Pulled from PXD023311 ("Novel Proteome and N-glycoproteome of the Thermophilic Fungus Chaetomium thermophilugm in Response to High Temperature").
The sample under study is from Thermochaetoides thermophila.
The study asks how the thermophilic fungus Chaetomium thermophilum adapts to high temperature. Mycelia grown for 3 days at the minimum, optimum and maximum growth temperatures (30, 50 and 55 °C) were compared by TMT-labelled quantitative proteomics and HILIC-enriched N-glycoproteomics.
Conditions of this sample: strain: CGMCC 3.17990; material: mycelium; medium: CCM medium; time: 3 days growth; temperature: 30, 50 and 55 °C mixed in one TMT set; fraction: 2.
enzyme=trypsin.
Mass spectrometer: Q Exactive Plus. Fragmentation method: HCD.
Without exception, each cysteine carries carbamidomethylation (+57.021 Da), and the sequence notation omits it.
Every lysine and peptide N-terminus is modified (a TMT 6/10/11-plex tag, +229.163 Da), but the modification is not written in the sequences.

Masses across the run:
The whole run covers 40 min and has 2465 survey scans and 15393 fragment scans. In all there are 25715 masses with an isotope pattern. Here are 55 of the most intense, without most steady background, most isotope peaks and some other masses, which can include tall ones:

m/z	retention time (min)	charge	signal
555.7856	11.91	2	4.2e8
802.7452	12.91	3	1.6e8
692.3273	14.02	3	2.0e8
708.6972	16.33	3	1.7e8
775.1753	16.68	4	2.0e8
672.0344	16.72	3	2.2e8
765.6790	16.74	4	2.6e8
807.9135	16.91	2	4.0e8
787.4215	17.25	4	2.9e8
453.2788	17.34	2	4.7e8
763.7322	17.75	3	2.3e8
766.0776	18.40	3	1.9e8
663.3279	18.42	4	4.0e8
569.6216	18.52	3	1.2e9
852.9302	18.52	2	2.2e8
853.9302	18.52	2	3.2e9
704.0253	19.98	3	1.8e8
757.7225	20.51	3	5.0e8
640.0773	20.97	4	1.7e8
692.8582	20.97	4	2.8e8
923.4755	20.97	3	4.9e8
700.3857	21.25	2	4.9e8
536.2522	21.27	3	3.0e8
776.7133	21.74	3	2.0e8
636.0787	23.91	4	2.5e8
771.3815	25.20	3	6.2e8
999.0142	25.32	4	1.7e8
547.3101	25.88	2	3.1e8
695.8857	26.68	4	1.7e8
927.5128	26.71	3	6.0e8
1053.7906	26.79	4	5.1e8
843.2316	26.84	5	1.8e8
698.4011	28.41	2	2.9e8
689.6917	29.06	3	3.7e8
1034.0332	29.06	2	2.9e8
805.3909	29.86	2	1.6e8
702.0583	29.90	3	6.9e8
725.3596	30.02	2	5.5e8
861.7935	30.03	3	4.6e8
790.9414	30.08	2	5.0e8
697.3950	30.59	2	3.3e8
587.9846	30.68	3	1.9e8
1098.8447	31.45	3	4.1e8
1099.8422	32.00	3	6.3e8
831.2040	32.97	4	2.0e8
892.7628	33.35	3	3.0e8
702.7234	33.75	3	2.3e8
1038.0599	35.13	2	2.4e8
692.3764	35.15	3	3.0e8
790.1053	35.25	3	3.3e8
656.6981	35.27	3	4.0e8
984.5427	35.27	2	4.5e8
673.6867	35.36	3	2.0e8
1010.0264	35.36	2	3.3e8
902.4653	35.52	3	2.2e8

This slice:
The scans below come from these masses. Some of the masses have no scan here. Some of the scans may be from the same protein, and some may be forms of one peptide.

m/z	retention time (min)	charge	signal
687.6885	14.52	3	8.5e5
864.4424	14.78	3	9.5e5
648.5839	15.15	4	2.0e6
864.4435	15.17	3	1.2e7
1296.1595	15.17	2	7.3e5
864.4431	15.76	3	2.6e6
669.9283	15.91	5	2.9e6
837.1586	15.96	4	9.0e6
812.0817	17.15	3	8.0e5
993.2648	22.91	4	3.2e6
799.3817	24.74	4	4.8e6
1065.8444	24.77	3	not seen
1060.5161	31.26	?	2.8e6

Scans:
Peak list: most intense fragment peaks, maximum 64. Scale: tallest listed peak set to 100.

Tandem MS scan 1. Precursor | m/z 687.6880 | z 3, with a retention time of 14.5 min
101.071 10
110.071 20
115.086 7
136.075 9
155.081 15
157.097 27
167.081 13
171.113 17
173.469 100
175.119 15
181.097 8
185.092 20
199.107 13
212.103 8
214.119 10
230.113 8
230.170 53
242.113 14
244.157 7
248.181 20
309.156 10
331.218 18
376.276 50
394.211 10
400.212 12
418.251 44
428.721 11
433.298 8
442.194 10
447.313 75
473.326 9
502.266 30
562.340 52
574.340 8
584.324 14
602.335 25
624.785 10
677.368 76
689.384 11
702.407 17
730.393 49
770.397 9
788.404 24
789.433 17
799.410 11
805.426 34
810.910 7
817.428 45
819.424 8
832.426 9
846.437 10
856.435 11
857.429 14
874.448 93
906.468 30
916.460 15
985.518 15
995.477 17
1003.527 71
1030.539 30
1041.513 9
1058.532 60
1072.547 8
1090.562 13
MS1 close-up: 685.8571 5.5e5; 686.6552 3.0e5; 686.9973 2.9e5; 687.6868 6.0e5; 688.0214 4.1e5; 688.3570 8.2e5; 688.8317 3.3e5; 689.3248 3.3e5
What each peak is: 874.448 = b7 | 677.368 = y4 | 447.313 = y2 | 1003.527 = y7 | 1058.532 = b9 | 230.170 = whole tag | 562.340 = y3 | 376.276 = y1 | 730.393 = b5 | 817.428 = b6 | 418.251 = b2 | 805.426 = y5 | 906.468 = y6 | 502.266 = y7^2 | 1030.539 = a9 | 157.097 = int. SP-CO | 602.335 = b4 | 788.404 = y5-NH3 | 185.092 = int. SP | 331.218 = b1 | 789.433 = a6 | 171.113 = int. PT-CO | 155.081 = int. GP | 985.518 = y7-H2O | 584.324 = b4-H2O | 242.113 = int. SGP | 167.081 = int. SP-H2O | 1090.562 = y8 | 199.107 = int. PT | 856.435 = b7-H2O | 799.410 = b6-H2O | 101.071 = immonium Q | 442.194 = int. PTQD | 394.211 = y5-H2O^2 | 1041.513 = b9-NH3 | 212.103 = int. TQ-H2O | 230.113 = int. TQ | 181.097 = int. PT-H2O | 574.340 = a4 | 1072.547 = y8-H2O
Proposed peptide: TSPSQSGPSPTQDDAK
Confidence: 99%
Other contenders: none

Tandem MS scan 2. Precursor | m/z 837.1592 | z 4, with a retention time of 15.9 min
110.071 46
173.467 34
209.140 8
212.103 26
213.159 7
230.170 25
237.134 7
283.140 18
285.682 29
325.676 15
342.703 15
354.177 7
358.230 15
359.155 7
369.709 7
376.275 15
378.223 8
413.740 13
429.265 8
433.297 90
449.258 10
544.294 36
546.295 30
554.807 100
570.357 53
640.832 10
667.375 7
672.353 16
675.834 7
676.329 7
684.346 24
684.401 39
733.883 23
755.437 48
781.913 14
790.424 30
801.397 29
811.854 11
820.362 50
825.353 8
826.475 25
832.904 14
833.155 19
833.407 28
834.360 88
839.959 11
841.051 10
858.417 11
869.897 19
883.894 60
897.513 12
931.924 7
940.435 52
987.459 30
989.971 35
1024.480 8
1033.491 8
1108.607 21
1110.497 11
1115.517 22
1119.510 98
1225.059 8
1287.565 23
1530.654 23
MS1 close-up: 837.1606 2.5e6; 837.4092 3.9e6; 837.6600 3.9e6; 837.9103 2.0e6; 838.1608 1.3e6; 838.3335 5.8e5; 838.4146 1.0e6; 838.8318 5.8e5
What each peak is: 554.807 = y9^2 | 1119.510 = b19^2 | 433.297 = y2 | 834.360 = b13^2 | 883.894 = b14^2 | 570.357 = y3 | 940.435 = b15^2 | 755.437 = y5 | 110.071 = immonium H | 684.401 = y4 | 544.294 = b3 | 989.971 = b16^2 | 546.295 = y9-NH3^2 | 987.459 = b7 | 790.424 = y14^2 | 285.682 = y3^2 | 801.397 = b5 | 833.407 = p-NH3^4 M+2 | 212.103 = int. PN | 826.475 = y6 | 230.170 = whole tag | 684.346 = y12^2 | 1287.565 = b10 | 1530.654 = b12 | 733.883 = y13^2 | 1115.517 = b8 | 1108.607 = y9 | 833.155 = p-NH3^4 M+1 | 283.140 = int. PNA | 672.353 = b4 | 342.703 = y4^2 | 376.275 = y1 | 358.230 = b1 | 781.913 = y14-NH3^2 | 832.904 = p-NH3^4 | 413.740 = y6^2 | 897.513 = y7 | 1110.497 = b19-H2O^2 | 839.959 = y15^2 | 858.417 = b6 | 640.832 = y11^2 | 449.258 = y7^2 | 209.140 = int. HV-CO | 1225.059 = b21^2 | 378.223 = y5^2 | 429.265 = b2 | 1024.480 = b17-H2O^2 | 1033.491 = b17^2 | 825.353 = b13-H2O^2 | 213.159 = int. VI | 359.155 = int. VSGD | 667.375 = y4-NH3 | 354.177 = int. PNAA | 931.924 = b15-NH3^2 | 369.709 = y5-NH3^2 | 237.134 = int. HV | 675.834 = y12-NH3^2
Proposed peptide: QADQEGEQGDQDHVIVSGDPNAAANHGK
Confidence: 99%
Other contenders: none

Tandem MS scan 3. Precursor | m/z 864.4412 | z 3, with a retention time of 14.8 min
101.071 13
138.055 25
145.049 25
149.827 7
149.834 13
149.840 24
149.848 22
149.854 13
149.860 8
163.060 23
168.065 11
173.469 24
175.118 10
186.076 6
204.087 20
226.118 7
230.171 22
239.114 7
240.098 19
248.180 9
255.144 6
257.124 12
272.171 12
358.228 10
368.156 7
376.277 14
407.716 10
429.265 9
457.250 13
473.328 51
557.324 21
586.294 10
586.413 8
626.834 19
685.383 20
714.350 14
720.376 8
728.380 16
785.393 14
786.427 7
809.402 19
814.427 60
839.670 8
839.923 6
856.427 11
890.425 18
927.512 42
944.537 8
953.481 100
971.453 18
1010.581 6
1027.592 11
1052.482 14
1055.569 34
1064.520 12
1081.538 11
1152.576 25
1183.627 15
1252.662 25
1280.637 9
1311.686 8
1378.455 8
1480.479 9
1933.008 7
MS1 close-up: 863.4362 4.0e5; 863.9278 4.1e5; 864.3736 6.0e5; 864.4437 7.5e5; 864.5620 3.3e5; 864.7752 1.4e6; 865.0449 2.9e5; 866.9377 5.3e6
What each peak is: 953.481 = y9 | 814.427 = b5 | 927.512 = b6 | 1055.569 = b7 | 1152.576 = y11 | 230.171 = whole tag | 557.324 = b3 | 685.383 = b4 | 1183.627 = b8 | 785.393 = y7 | 714.350 = y6 | 457.250 = y4 | 101.071 = immonium Q | 1064.520 = y10-NH3 | 257.124 = int. QQ | 272.171 = y2 | 1081.538 = y10 | 856.427 = y8 | 175.118 = y1 | 358.228 = b1 | 586.294 = y5 | 1280.637 = y12 | 429.265 = b2 | 1311.686 = b9 | 786.427 = a5 | 226.118 = int. QP | 255.144 = y2-NH3
Proposed peptide: QAQQELQQQQAQPAAQQ[+0.9840]GQPR
Confidence: 95%
Other contenders: none

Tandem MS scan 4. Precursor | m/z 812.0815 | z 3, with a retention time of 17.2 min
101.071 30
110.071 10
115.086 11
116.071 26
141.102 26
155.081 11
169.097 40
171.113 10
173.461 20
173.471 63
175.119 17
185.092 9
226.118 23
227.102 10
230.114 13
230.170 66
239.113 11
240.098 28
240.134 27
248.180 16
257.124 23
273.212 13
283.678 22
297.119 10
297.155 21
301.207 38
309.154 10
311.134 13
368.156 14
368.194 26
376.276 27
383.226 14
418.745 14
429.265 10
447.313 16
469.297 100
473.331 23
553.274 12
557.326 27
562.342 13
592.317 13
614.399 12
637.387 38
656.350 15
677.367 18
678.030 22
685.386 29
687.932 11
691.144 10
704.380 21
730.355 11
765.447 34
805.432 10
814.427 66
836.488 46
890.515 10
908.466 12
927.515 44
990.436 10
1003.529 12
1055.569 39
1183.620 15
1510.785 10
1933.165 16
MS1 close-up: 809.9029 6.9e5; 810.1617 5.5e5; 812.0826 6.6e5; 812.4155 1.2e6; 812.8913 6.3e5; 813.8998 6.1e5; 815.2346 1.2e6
Against scan 3, the neutral mass is about 157.08 Da lighter. The peaks in common include scan 3's b2, b3, b4, b5, b6, b7 and b8.
What each peak is: 814.427 = b5 | 230.170 = whole tag | 927.515 = b6 | 1055.569 = b7 | 101.071 = immonium Q | 685.386 = b4 | 557.326 = b3 | 116.071 = y1 | 226.118 = y2-H2O | 1183.620 = b8 | 1510.785 = b11 | 227.102 = y2-NH3 | 429.265 = b2
Proposed peptide: QAQQELQQQQAQPAAQQGQP
Confidence: 85%
Other contenders: AQQQELQQQQAQPAAQQGQP (prob. 5%)
Two adjacent residues could be the other way round.

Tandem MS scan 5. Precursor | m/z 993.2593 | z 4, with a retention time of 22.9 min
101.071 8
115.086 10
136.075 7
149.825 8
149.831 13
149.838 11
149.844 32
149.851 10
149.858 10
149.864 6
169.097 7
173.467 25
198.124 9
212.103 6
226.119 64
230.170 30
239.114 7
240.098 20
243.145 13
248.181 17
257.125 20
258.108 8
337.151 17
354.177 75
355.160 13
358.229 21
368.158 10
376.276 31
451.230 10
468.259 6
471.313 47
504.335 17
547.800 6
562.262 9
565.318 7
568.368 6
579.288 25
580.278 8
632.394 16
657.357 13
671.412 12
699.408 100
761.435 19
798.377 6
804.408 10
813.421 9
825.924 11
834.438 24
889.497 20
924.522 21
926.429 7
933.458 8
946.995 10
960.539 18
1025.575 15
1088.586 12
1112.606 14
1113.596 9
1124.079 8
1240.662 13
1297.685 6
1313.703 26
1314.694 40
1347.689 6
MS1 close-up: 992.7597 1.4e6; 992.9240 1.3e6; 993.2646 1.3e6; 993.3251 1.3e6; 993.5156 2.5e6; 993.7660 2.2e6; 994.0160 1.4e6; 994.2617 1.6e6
What each peak is: 699.408 = b4 | 354.177 = int. PQQ | 226.119 = int. PQ | 471.313 = b2 | 376.276 = y1 | 230.170 = whole tag | 1313.703 = y9 | 579.288 = int. PQQPQ | 834.438 = y12^2 | 924.522 = b6 | 358.229 = b1 | 889.497 = y5 | 257.125 = int. QQ | 761.435 = y4 | 960.539 = y6 | 504.335 = y2 | 632.394 = y3 | 1025.575 = b7 | 1112.606 = b8 | 657.357 = y9^2 | 1240.662 = b9 | 355.160 = int. PQQ[+0.9840] | 1088.586 = y7 | 671.412 = a4 | 825.924 = y12-NH3^2 | 946.995 = y14^2 | 451.230 = int. PQQP | 198.124 = int. PQ-CO | 101.071 = immonium Q | 258.108 = int. QQ[+0.9840] | 580.278 = int. PQPQQ[+0.9840] | 568.368 = b3
Proposed peptide: QLPMPQTSQQQQ[+0.9840]VPQQPQPQQ[+0.9840]PQQAQEQQK
Confidence: 10%
Other contenders: QLPMPQTSQQQQ[+0.9840]VPQQPQPQ[+0.9840]QPQQAQEQQK (prob. 10%); QLPMPQTSQQQ[+0.9840]QVPQQPQPQQ[+0.9840]PQQAQEQQK (prob. 10%); QLPMPQTSQQQ[+0.9840]QVPQQPQPQ[+0.9840]QPQQAQEQQK (prob. 10%)
The site of the modification is ambiguous.

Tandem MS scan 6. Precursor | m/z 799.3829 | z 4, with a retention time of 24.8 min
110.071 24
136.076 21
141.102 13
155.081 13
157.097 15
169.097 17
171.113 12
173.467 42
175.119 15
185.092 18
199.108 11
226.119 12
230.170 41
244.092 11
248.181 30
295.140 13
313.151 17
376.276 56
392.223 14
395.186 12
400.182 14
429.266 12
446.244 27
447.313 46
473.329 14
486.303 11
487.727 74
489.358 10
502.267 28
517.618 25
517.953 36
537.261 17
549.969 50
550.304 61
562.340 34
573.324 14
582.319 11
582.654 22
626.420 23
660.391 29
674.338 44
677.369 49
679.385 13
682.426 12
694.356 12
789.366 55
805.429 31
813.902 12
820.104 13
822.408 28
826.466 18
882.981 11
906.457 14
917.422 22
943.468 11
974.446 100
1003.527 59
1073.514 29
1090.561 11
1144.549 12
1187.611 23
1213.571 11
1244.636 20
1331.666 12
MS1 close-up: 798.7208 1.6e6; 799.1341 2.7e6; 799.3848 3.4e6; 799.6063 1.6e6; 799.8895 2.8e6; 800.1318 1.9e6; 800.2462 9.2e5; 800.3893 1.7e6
What each peak is: 974.446 = b7 | 1003.527 = y7 | 376.276 = y1 | 789.366 = b5 | 677.369 = y4 | 447.313 = y2 | 674.338 = b4 | 230.170 = whole tag | 562.340 = y3 | 805.429 = y5 | 1073.514 = b8 | 502.267 = y7^2 | 822.408 = y14^2 | 446.244 = b2 | 1187.611 = y9 | 917.422 = b6 | 1244.636 = y10 | 185.092 = int. SP | 313.151 = int. PSQ | 157.097 = int. GV | 400.182 = int. DQGV | 295.140 = int. PSQ-H2O | 155.081 = int. GP | 813.902 = y14-NH3^2 | 171.113 = int. VA | 1144.549 = b9 | 1331.666 = y11 | 244.092 = int. DQ | 199.108 = int. TP | 1213.571 = b10-H2O | 1090.561 = y8
Proposed peptide: DTPMDQGVASMTSPSQSGPSPTQDDAK as its M+1 isotope
Confidence: 99%
Other contenders: none

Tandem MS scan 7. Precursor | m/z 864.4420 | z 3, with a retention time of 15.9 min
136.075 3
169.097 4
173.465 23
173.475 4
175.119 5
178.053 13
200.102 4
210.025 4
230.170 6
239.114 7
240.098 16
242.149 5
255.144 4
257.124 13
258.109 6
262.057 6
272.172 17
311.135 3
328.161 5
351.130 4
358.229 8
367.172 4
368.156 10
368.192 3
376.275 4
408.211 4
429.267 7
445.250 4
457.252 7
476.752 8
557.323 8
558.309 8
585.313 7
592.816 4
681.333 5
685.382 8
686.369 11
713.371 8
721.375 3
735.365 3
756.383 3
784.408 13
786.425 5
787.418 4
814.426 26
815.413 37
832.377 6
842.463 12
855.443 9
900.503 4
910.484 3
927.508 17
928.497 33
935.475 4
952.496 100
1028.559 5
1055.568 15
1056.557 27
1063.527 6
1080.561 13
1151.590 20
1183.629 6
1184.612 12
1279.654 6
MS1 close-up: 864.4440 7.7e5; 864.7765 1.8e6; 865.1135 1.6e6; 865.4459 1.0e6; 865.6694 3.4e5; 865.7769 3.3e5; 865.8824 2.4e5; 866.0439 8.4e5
The same precursor as scan 3. A modification may sit on another residue here, which would move the fragments between the two sites. The peaks in common include scan 3's b1, b2, y1, y2 and y4.
What each peak is: 952.496 = y9 | 815.413 = b5 | 928.497 = b6 | 1056.557 = b7 | 1151.590 = y11 | 272.172 = y2 | 784.408 = y7 | 257.124 = int. QQ | 1080.561 = y10 | 1184.612 = b8 | 686.369 = b4 | 855.443 = y8 | 558.309 = b3 | 358.229 = b1 | 713.371 = y6 | 476.752 = y9^2 | 429.267 = b2 | 457.252 = y4 | 585.313 = y5 | 1279.654 = y12 | 1063.527 = y10-NH3 | 258.109 = int. Q[+0.9840]Q | 230.170 = whole tag | 175.119 = y1 | 242.149 = int. LQ | 328.161 = int. QQA | 1028.559 = a7 | 787.418 = a5 | 200.102 = int. QA | 900.503 = a6 | 935.475 = y9-NH3 | 255.144 = y2-NH3 | 169.097 = int. PA | 368.192 = int. AQPA | 910.484 = b6-H2O
Proposed peptide: QAQ[+0.9840]QELQQQQAQPAAQQGQPR
Confidence: 55%
Other contenders: QAQQ[+0.9840]ELQQQQAQPAAQQGQPR (prob. 35%)
The site of the modification is ambiguous.

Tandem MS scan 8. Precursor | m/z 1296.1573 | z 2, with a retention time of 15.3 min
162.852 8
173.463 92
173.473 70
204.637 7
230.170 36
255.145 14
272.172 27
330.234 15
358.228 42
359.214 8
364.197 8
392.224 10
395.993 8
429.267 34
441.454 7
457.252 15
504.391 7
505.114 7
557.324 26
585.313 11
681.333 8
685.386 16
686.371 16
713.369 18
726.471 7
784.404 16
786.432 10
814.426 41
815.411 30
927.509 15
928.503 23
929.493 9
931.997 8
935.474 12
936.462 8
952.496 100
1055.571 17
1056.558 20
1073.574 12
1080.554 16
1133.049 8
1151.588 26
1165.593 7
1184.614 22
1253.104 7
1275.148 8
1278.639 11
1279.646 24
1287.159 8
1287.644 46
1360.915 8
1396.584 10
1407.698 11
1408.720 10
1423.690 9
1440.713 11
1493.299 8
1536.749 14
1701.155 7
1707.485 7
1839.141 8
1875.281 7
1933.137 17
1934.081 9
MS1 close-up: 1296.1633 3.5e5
The same neutral mass as scan 3, at another charge and at about the same time. A modification may sit on another residue here, which would move the fragments between the two sites. The peaks in common include that scan's b2, b3, b4, b5, b6, b7, y2 and y4.
What each peak is: 952.496 = y9 | 1287.644 = p-NH3^2 | 358.228 = b1 | 814.426 = b5 | 230.170 = whole tag | 429.267 = b2 | 272.172 = y2 | 557.324 = b3 | 1151.588 = y11 | 1279.646 = y12 | 1184.614 = b8 | 713.369 = y6 | 1055.571 = b7 | 1080.554 = y10 | 685.386 = b4 | 784.404 = y7 | 330.234 = a1 | 927.509 = b6 | 457.252 = y4 | 1536.749 = y14 | 255.145 = y2-NH3 | 935.474 = y9-NH3 | 585.313 = y5 | 1407.698 = y13 | 1440.713 = b10 | 786.432 = a5 | 1423.690 = b10-NH3 | 1287.159 = p-H2O^2
Proposed peptide: QAQQELQQ[+0.9840]QQAQPAAQQGQPR
Confidence: 95%
Other contenders: none

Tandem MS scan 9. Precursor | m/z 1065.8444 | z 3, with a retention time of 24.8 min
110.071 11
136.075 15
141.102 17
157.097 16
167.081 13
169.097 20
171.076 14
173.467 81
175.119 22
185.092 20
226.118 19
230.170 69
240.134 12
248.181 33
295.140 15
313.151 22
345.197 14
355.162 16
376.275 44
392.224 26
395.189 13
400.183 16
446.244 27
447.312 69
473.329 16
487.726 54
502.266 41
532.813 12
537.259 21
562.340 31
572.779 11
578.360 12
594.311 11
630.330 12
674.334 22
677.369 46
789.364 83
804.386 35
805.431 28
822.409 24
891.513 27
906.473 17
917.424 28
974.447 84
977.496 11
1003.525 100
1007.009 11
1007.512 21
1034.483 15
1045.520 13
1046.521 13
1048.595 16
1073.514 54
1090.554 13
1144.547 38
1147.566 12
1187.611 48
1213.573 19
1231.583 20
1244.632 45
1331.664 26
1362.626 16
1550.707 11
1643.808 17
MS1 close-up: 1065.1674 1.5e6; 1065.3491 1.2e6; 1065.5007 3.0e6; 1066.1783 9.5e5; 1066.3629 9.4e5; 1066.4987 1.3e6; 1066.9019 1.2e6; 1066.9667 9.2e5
What each peak is: 1003.525 = y7 | 974.447 = b7 | 789.364 = b5 | 230.170 = whole tag | 447.312 = y2 | 1073.514 = b8 | 1187.611 = y9 | 677.369 = y4 | 1244.632 = y10 | 376.275 = y1 | 502.266 = y7^2 | 1144.547 = b9 | 562.340 = y3 | 805.431 = y5 | 917.424 = b6 | 446.244 = b2 | 1331.664 = y11 | 822.409 = y14^2 | 313.151 = int. PSQ | 674.334 = b4 | 1231.583 = b10 | 185.092 = int. SP | 1213.573 = b10-H2O | 1643.808 = y14 | 906.473 = y6 | 1362.626 = b11 | 400.183 = int. DQGV | 157.097 = int. GV | 295.140 = int. PSQ-H2O | 345.197 = b1 | 1046.521 = a8 M+1 | 1090.554 = y8 | 1045.520 = a8 | 167.081 = int. SP-H2O | 594.311 = y9^2 | 1550.707 = b13
Proposed peptide: DTPMDQGVASMTSPSQSGPSPTQDDAK as its M+2 isotope
Confidence: 99%
Other contenders: none

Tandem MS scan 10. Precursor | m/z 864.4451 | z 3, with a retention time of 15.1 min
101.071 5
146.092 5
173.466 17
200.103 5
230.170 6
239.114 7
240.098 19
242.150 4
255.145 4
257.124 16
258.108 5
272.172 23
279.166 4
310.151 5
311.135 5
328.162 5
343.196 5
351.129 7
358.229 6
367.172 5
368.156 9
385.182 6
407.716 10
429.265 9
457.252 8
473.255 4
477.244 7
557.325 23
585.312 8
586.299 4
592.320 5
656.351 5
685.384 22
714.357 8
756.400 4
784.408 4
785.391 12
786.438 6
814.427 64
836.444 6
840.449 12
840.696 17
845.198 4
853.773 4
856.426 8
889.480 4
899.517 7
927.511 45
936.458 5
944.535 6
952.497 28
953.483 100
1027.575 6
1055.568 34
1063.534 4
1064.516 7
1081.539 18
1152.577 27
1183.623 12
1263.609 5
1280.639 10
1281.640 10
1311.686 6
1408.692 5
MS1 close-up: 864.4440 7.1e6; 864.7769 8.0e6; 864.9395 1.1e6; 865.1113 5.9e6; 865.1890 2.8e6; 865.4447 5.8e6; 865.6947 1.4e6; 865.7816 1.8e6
The same precursor as scan 3 and at about the same time. A modification may sit on another residue here, which would move the fragments between the two sites. The peaks in common include scan 3's y4, y6, y7, y8, y9, y10, y11 and y12.
What each peak is: 953.483 = y9 | 814.427 = b5 | 927.511 = b6 | 1055.568 = b7 | 1152.577 = y11 | 557.325 = b3 | 272.172 = y2 | 685.384 = b4 | 240.098 = int. QE-H2O | 1081.539 = y10 | 257.124 = int. QQ | 785.391 = y7 | 1183.623 = b8 | 1281.640 = y12 M+1 | 1280.639 = y12 | 429.265 = b2 | 457.252 = y4 | 856.426 = y8 | 714.357 = y6 | 585.312 = y5 | 899.517 = a6 | 1064.516 = y10-NH3 | 477.244 = y9^2 | 1027.575 = a7 | 358.229 = b1 | 385.182 = int. QQQ | 230.170 = whole tag | 1311.686 = b9 | 936.458 = y9-NH3 | 328.162 = int. AQQ | 258.108 = int. QE | 101.071 = immonium Q | 1263.609 = y12-NH3 | 200.103 = int. AQ | 1408.692 = y13 | 255.145 = y2-NH3 | 242.150 = int. LQ
Proposed peptide: QAQQELQQQQAQPAAQ[+0.9840]QGQPR
Confidence: 60%
Other contenders: QAQQELQQQQAQPAAQQ[+0.9840]GQPR (prob. 35%)
The site of the modification is ambiguous.

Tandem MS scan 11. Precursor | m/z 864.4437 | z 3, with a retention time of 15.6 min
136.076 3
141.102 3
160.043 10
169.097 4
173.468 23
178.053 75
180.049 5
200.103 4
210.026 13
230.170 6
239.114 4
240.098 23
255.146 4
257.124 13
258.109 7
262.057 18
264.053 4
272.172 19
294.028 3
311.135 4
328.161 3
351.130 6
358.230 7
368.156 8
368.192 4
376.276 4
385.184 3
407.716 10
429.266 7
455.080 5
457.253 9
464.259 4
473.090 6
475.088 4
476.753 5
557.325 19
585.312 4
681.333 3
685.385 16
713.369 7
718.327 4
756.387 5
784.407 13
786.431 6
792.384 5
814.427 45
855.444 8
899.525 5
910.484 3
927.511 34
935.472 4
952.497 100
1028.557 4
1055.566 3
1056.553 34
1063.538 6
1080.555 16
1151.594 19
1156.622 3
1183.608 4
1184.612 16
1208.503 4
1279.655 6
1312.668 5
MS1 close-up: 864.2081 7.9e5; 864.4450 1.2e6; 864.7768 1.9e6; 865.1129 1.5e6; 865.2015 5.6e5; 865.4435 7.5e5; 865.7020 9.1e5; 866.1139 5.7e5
Same precursor as scan 3. A modification may sit on another residue here, which would move the fragments between the two sites. The peaks in common include that scan's b1, b2, b3, b4, b5, b6, y2 and y4.
What each peak is: 952.497 = y9 | 814.427 = b5 | 927.511 = b6 | 1056.553 = b7 | 240.098 = int. QE-H2O | 272.172 = y2 | 1151.594 = y11 | 557.325 = b3 | 1080.555 = y10 | 1184.612 = b8 | 685.385 = b4 | 784.407 = y7 | 257.124 = int. QQ | 457.253 = y4 | 855.444 = y8 | 358.230 = b1 | 429.266 = b2 | 713.369 = y6 | 258.109 = int. QE | 1063.538 = y10-NH3 | 1279.655 = y12 | 786.431 = a5 | 230.170 = whole tag | 1312.668 = b9 | 476.753 = y9^2 | 368.192 = int. AQPA | 935.472 = y9-NH3 | 585.312 = y5 | 1028.557 = a7 | 255.146 = y2-NH3 | 200.103 = int. AQ | 169.097 = int. PA | 141.102 = int. PA-CO | 385.184 = int. QQQ | 328.161 = int. AQQ | 910.484 = b6-NH3 | 1156.622 = a8
Proposed peptide: QAQQELQ[+0.9840]QQQAQPAAQQGQPR
Confidence: 80%
Other contenders: QAQQELQQ[+0.9840]QQAQPAAQQGQPR (prob. 15%)
The site of the modification is ambiguous.

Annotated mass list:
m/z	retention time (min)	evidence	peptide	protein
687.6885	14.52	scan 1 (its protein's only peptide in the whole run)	TSPSQSGPSPTQDDAK	Uncharacterized protein (G0SBT8) (rests on one peptide)
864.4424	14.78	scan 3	QAQQELQQQQAQPAAQQ[+0.9840]GQPR	ATP-dependent RNA helicase DHH1 (G0S2S5)
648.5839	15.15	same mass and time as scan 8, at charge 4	QAQQELQQ[+0.9840]QQAQPAAQQGQPR	ATP-dependent RNA helicase DHH1 (G0S2S5)
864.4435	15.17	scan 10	QAQQELQQQQAQPAAQ[+0.9840]QGQPR (site uncertain)	ATP-dependent RNA helicase DHH1 (G0S2S5)
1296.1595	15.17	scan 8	QAQQELQQ[+0.9840]QQAQPAAQQGQPR	ATP-dependent RNA helicase DHH1 (G0S2S5)
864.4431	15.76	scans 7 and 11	QAQQELQ[+0.9840]QQQAQPAAQQGQPR (site uncertain)	ATP-dependent RNA helicase DHH1 (G0S2S5)
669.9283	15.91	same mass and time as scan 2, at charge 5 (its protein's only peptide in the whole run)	QADQEGEQGDQDHVIVSGDPNAAANHGK	Uncharacterized protein (G0SHB3) (rests on one peptide)
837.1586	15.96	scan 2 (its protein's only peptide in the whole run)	QADQEGEQGDQDHVIVSGDPNAAANHGK	Uncharacterized protein (G0SHB3) (rests on one peptide)
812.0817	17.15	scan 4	QAQQELQQQQAQPAAQQGQP	ATP-dependent RNA helicase DHH1 (G0S2S5)
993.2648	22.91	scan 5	QLPMPQTSQQQQ[+0.9840]VPQQPQPQQ[+0.9840]PQQAQEQQK (only a guess)	ATP-dependent RNA helicase DHH1 (G0S2S5), if the peptide is right
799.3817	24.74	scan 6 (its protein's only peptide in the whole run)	DTPMDQGVASMTSPSQSGPSPTQDDAK as its M+1 isotope	Uncharacterized protein (G0SBT8) (rests on one peptide)
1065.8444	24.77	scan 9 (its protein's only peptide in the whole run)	DTPMDQGVASMTSPSQSGPSPTQDDAK as its M+2 isotope	Uncharacterized protein (G0SBT8) (rests on one peptide)
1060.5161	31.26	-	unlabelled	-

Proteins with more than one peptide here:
- Scans 1, 6 and 9: 2 peptides of Uncharacterized protein (CTHT_0054750, G0SBT8, Chaetomium thermophilum). These scans cover residues 5-31 of its 102 residues.
- Scans 3, 4, 7, 8, 10 and 11: 2 peptides of ATP-dependent RNA helicase DHH1 (CTHT_0018310, G0S2S5, Chaetomium thermophilum). These scans cover residues 468-488 of its 554 residues. Scan 5 may belong here too.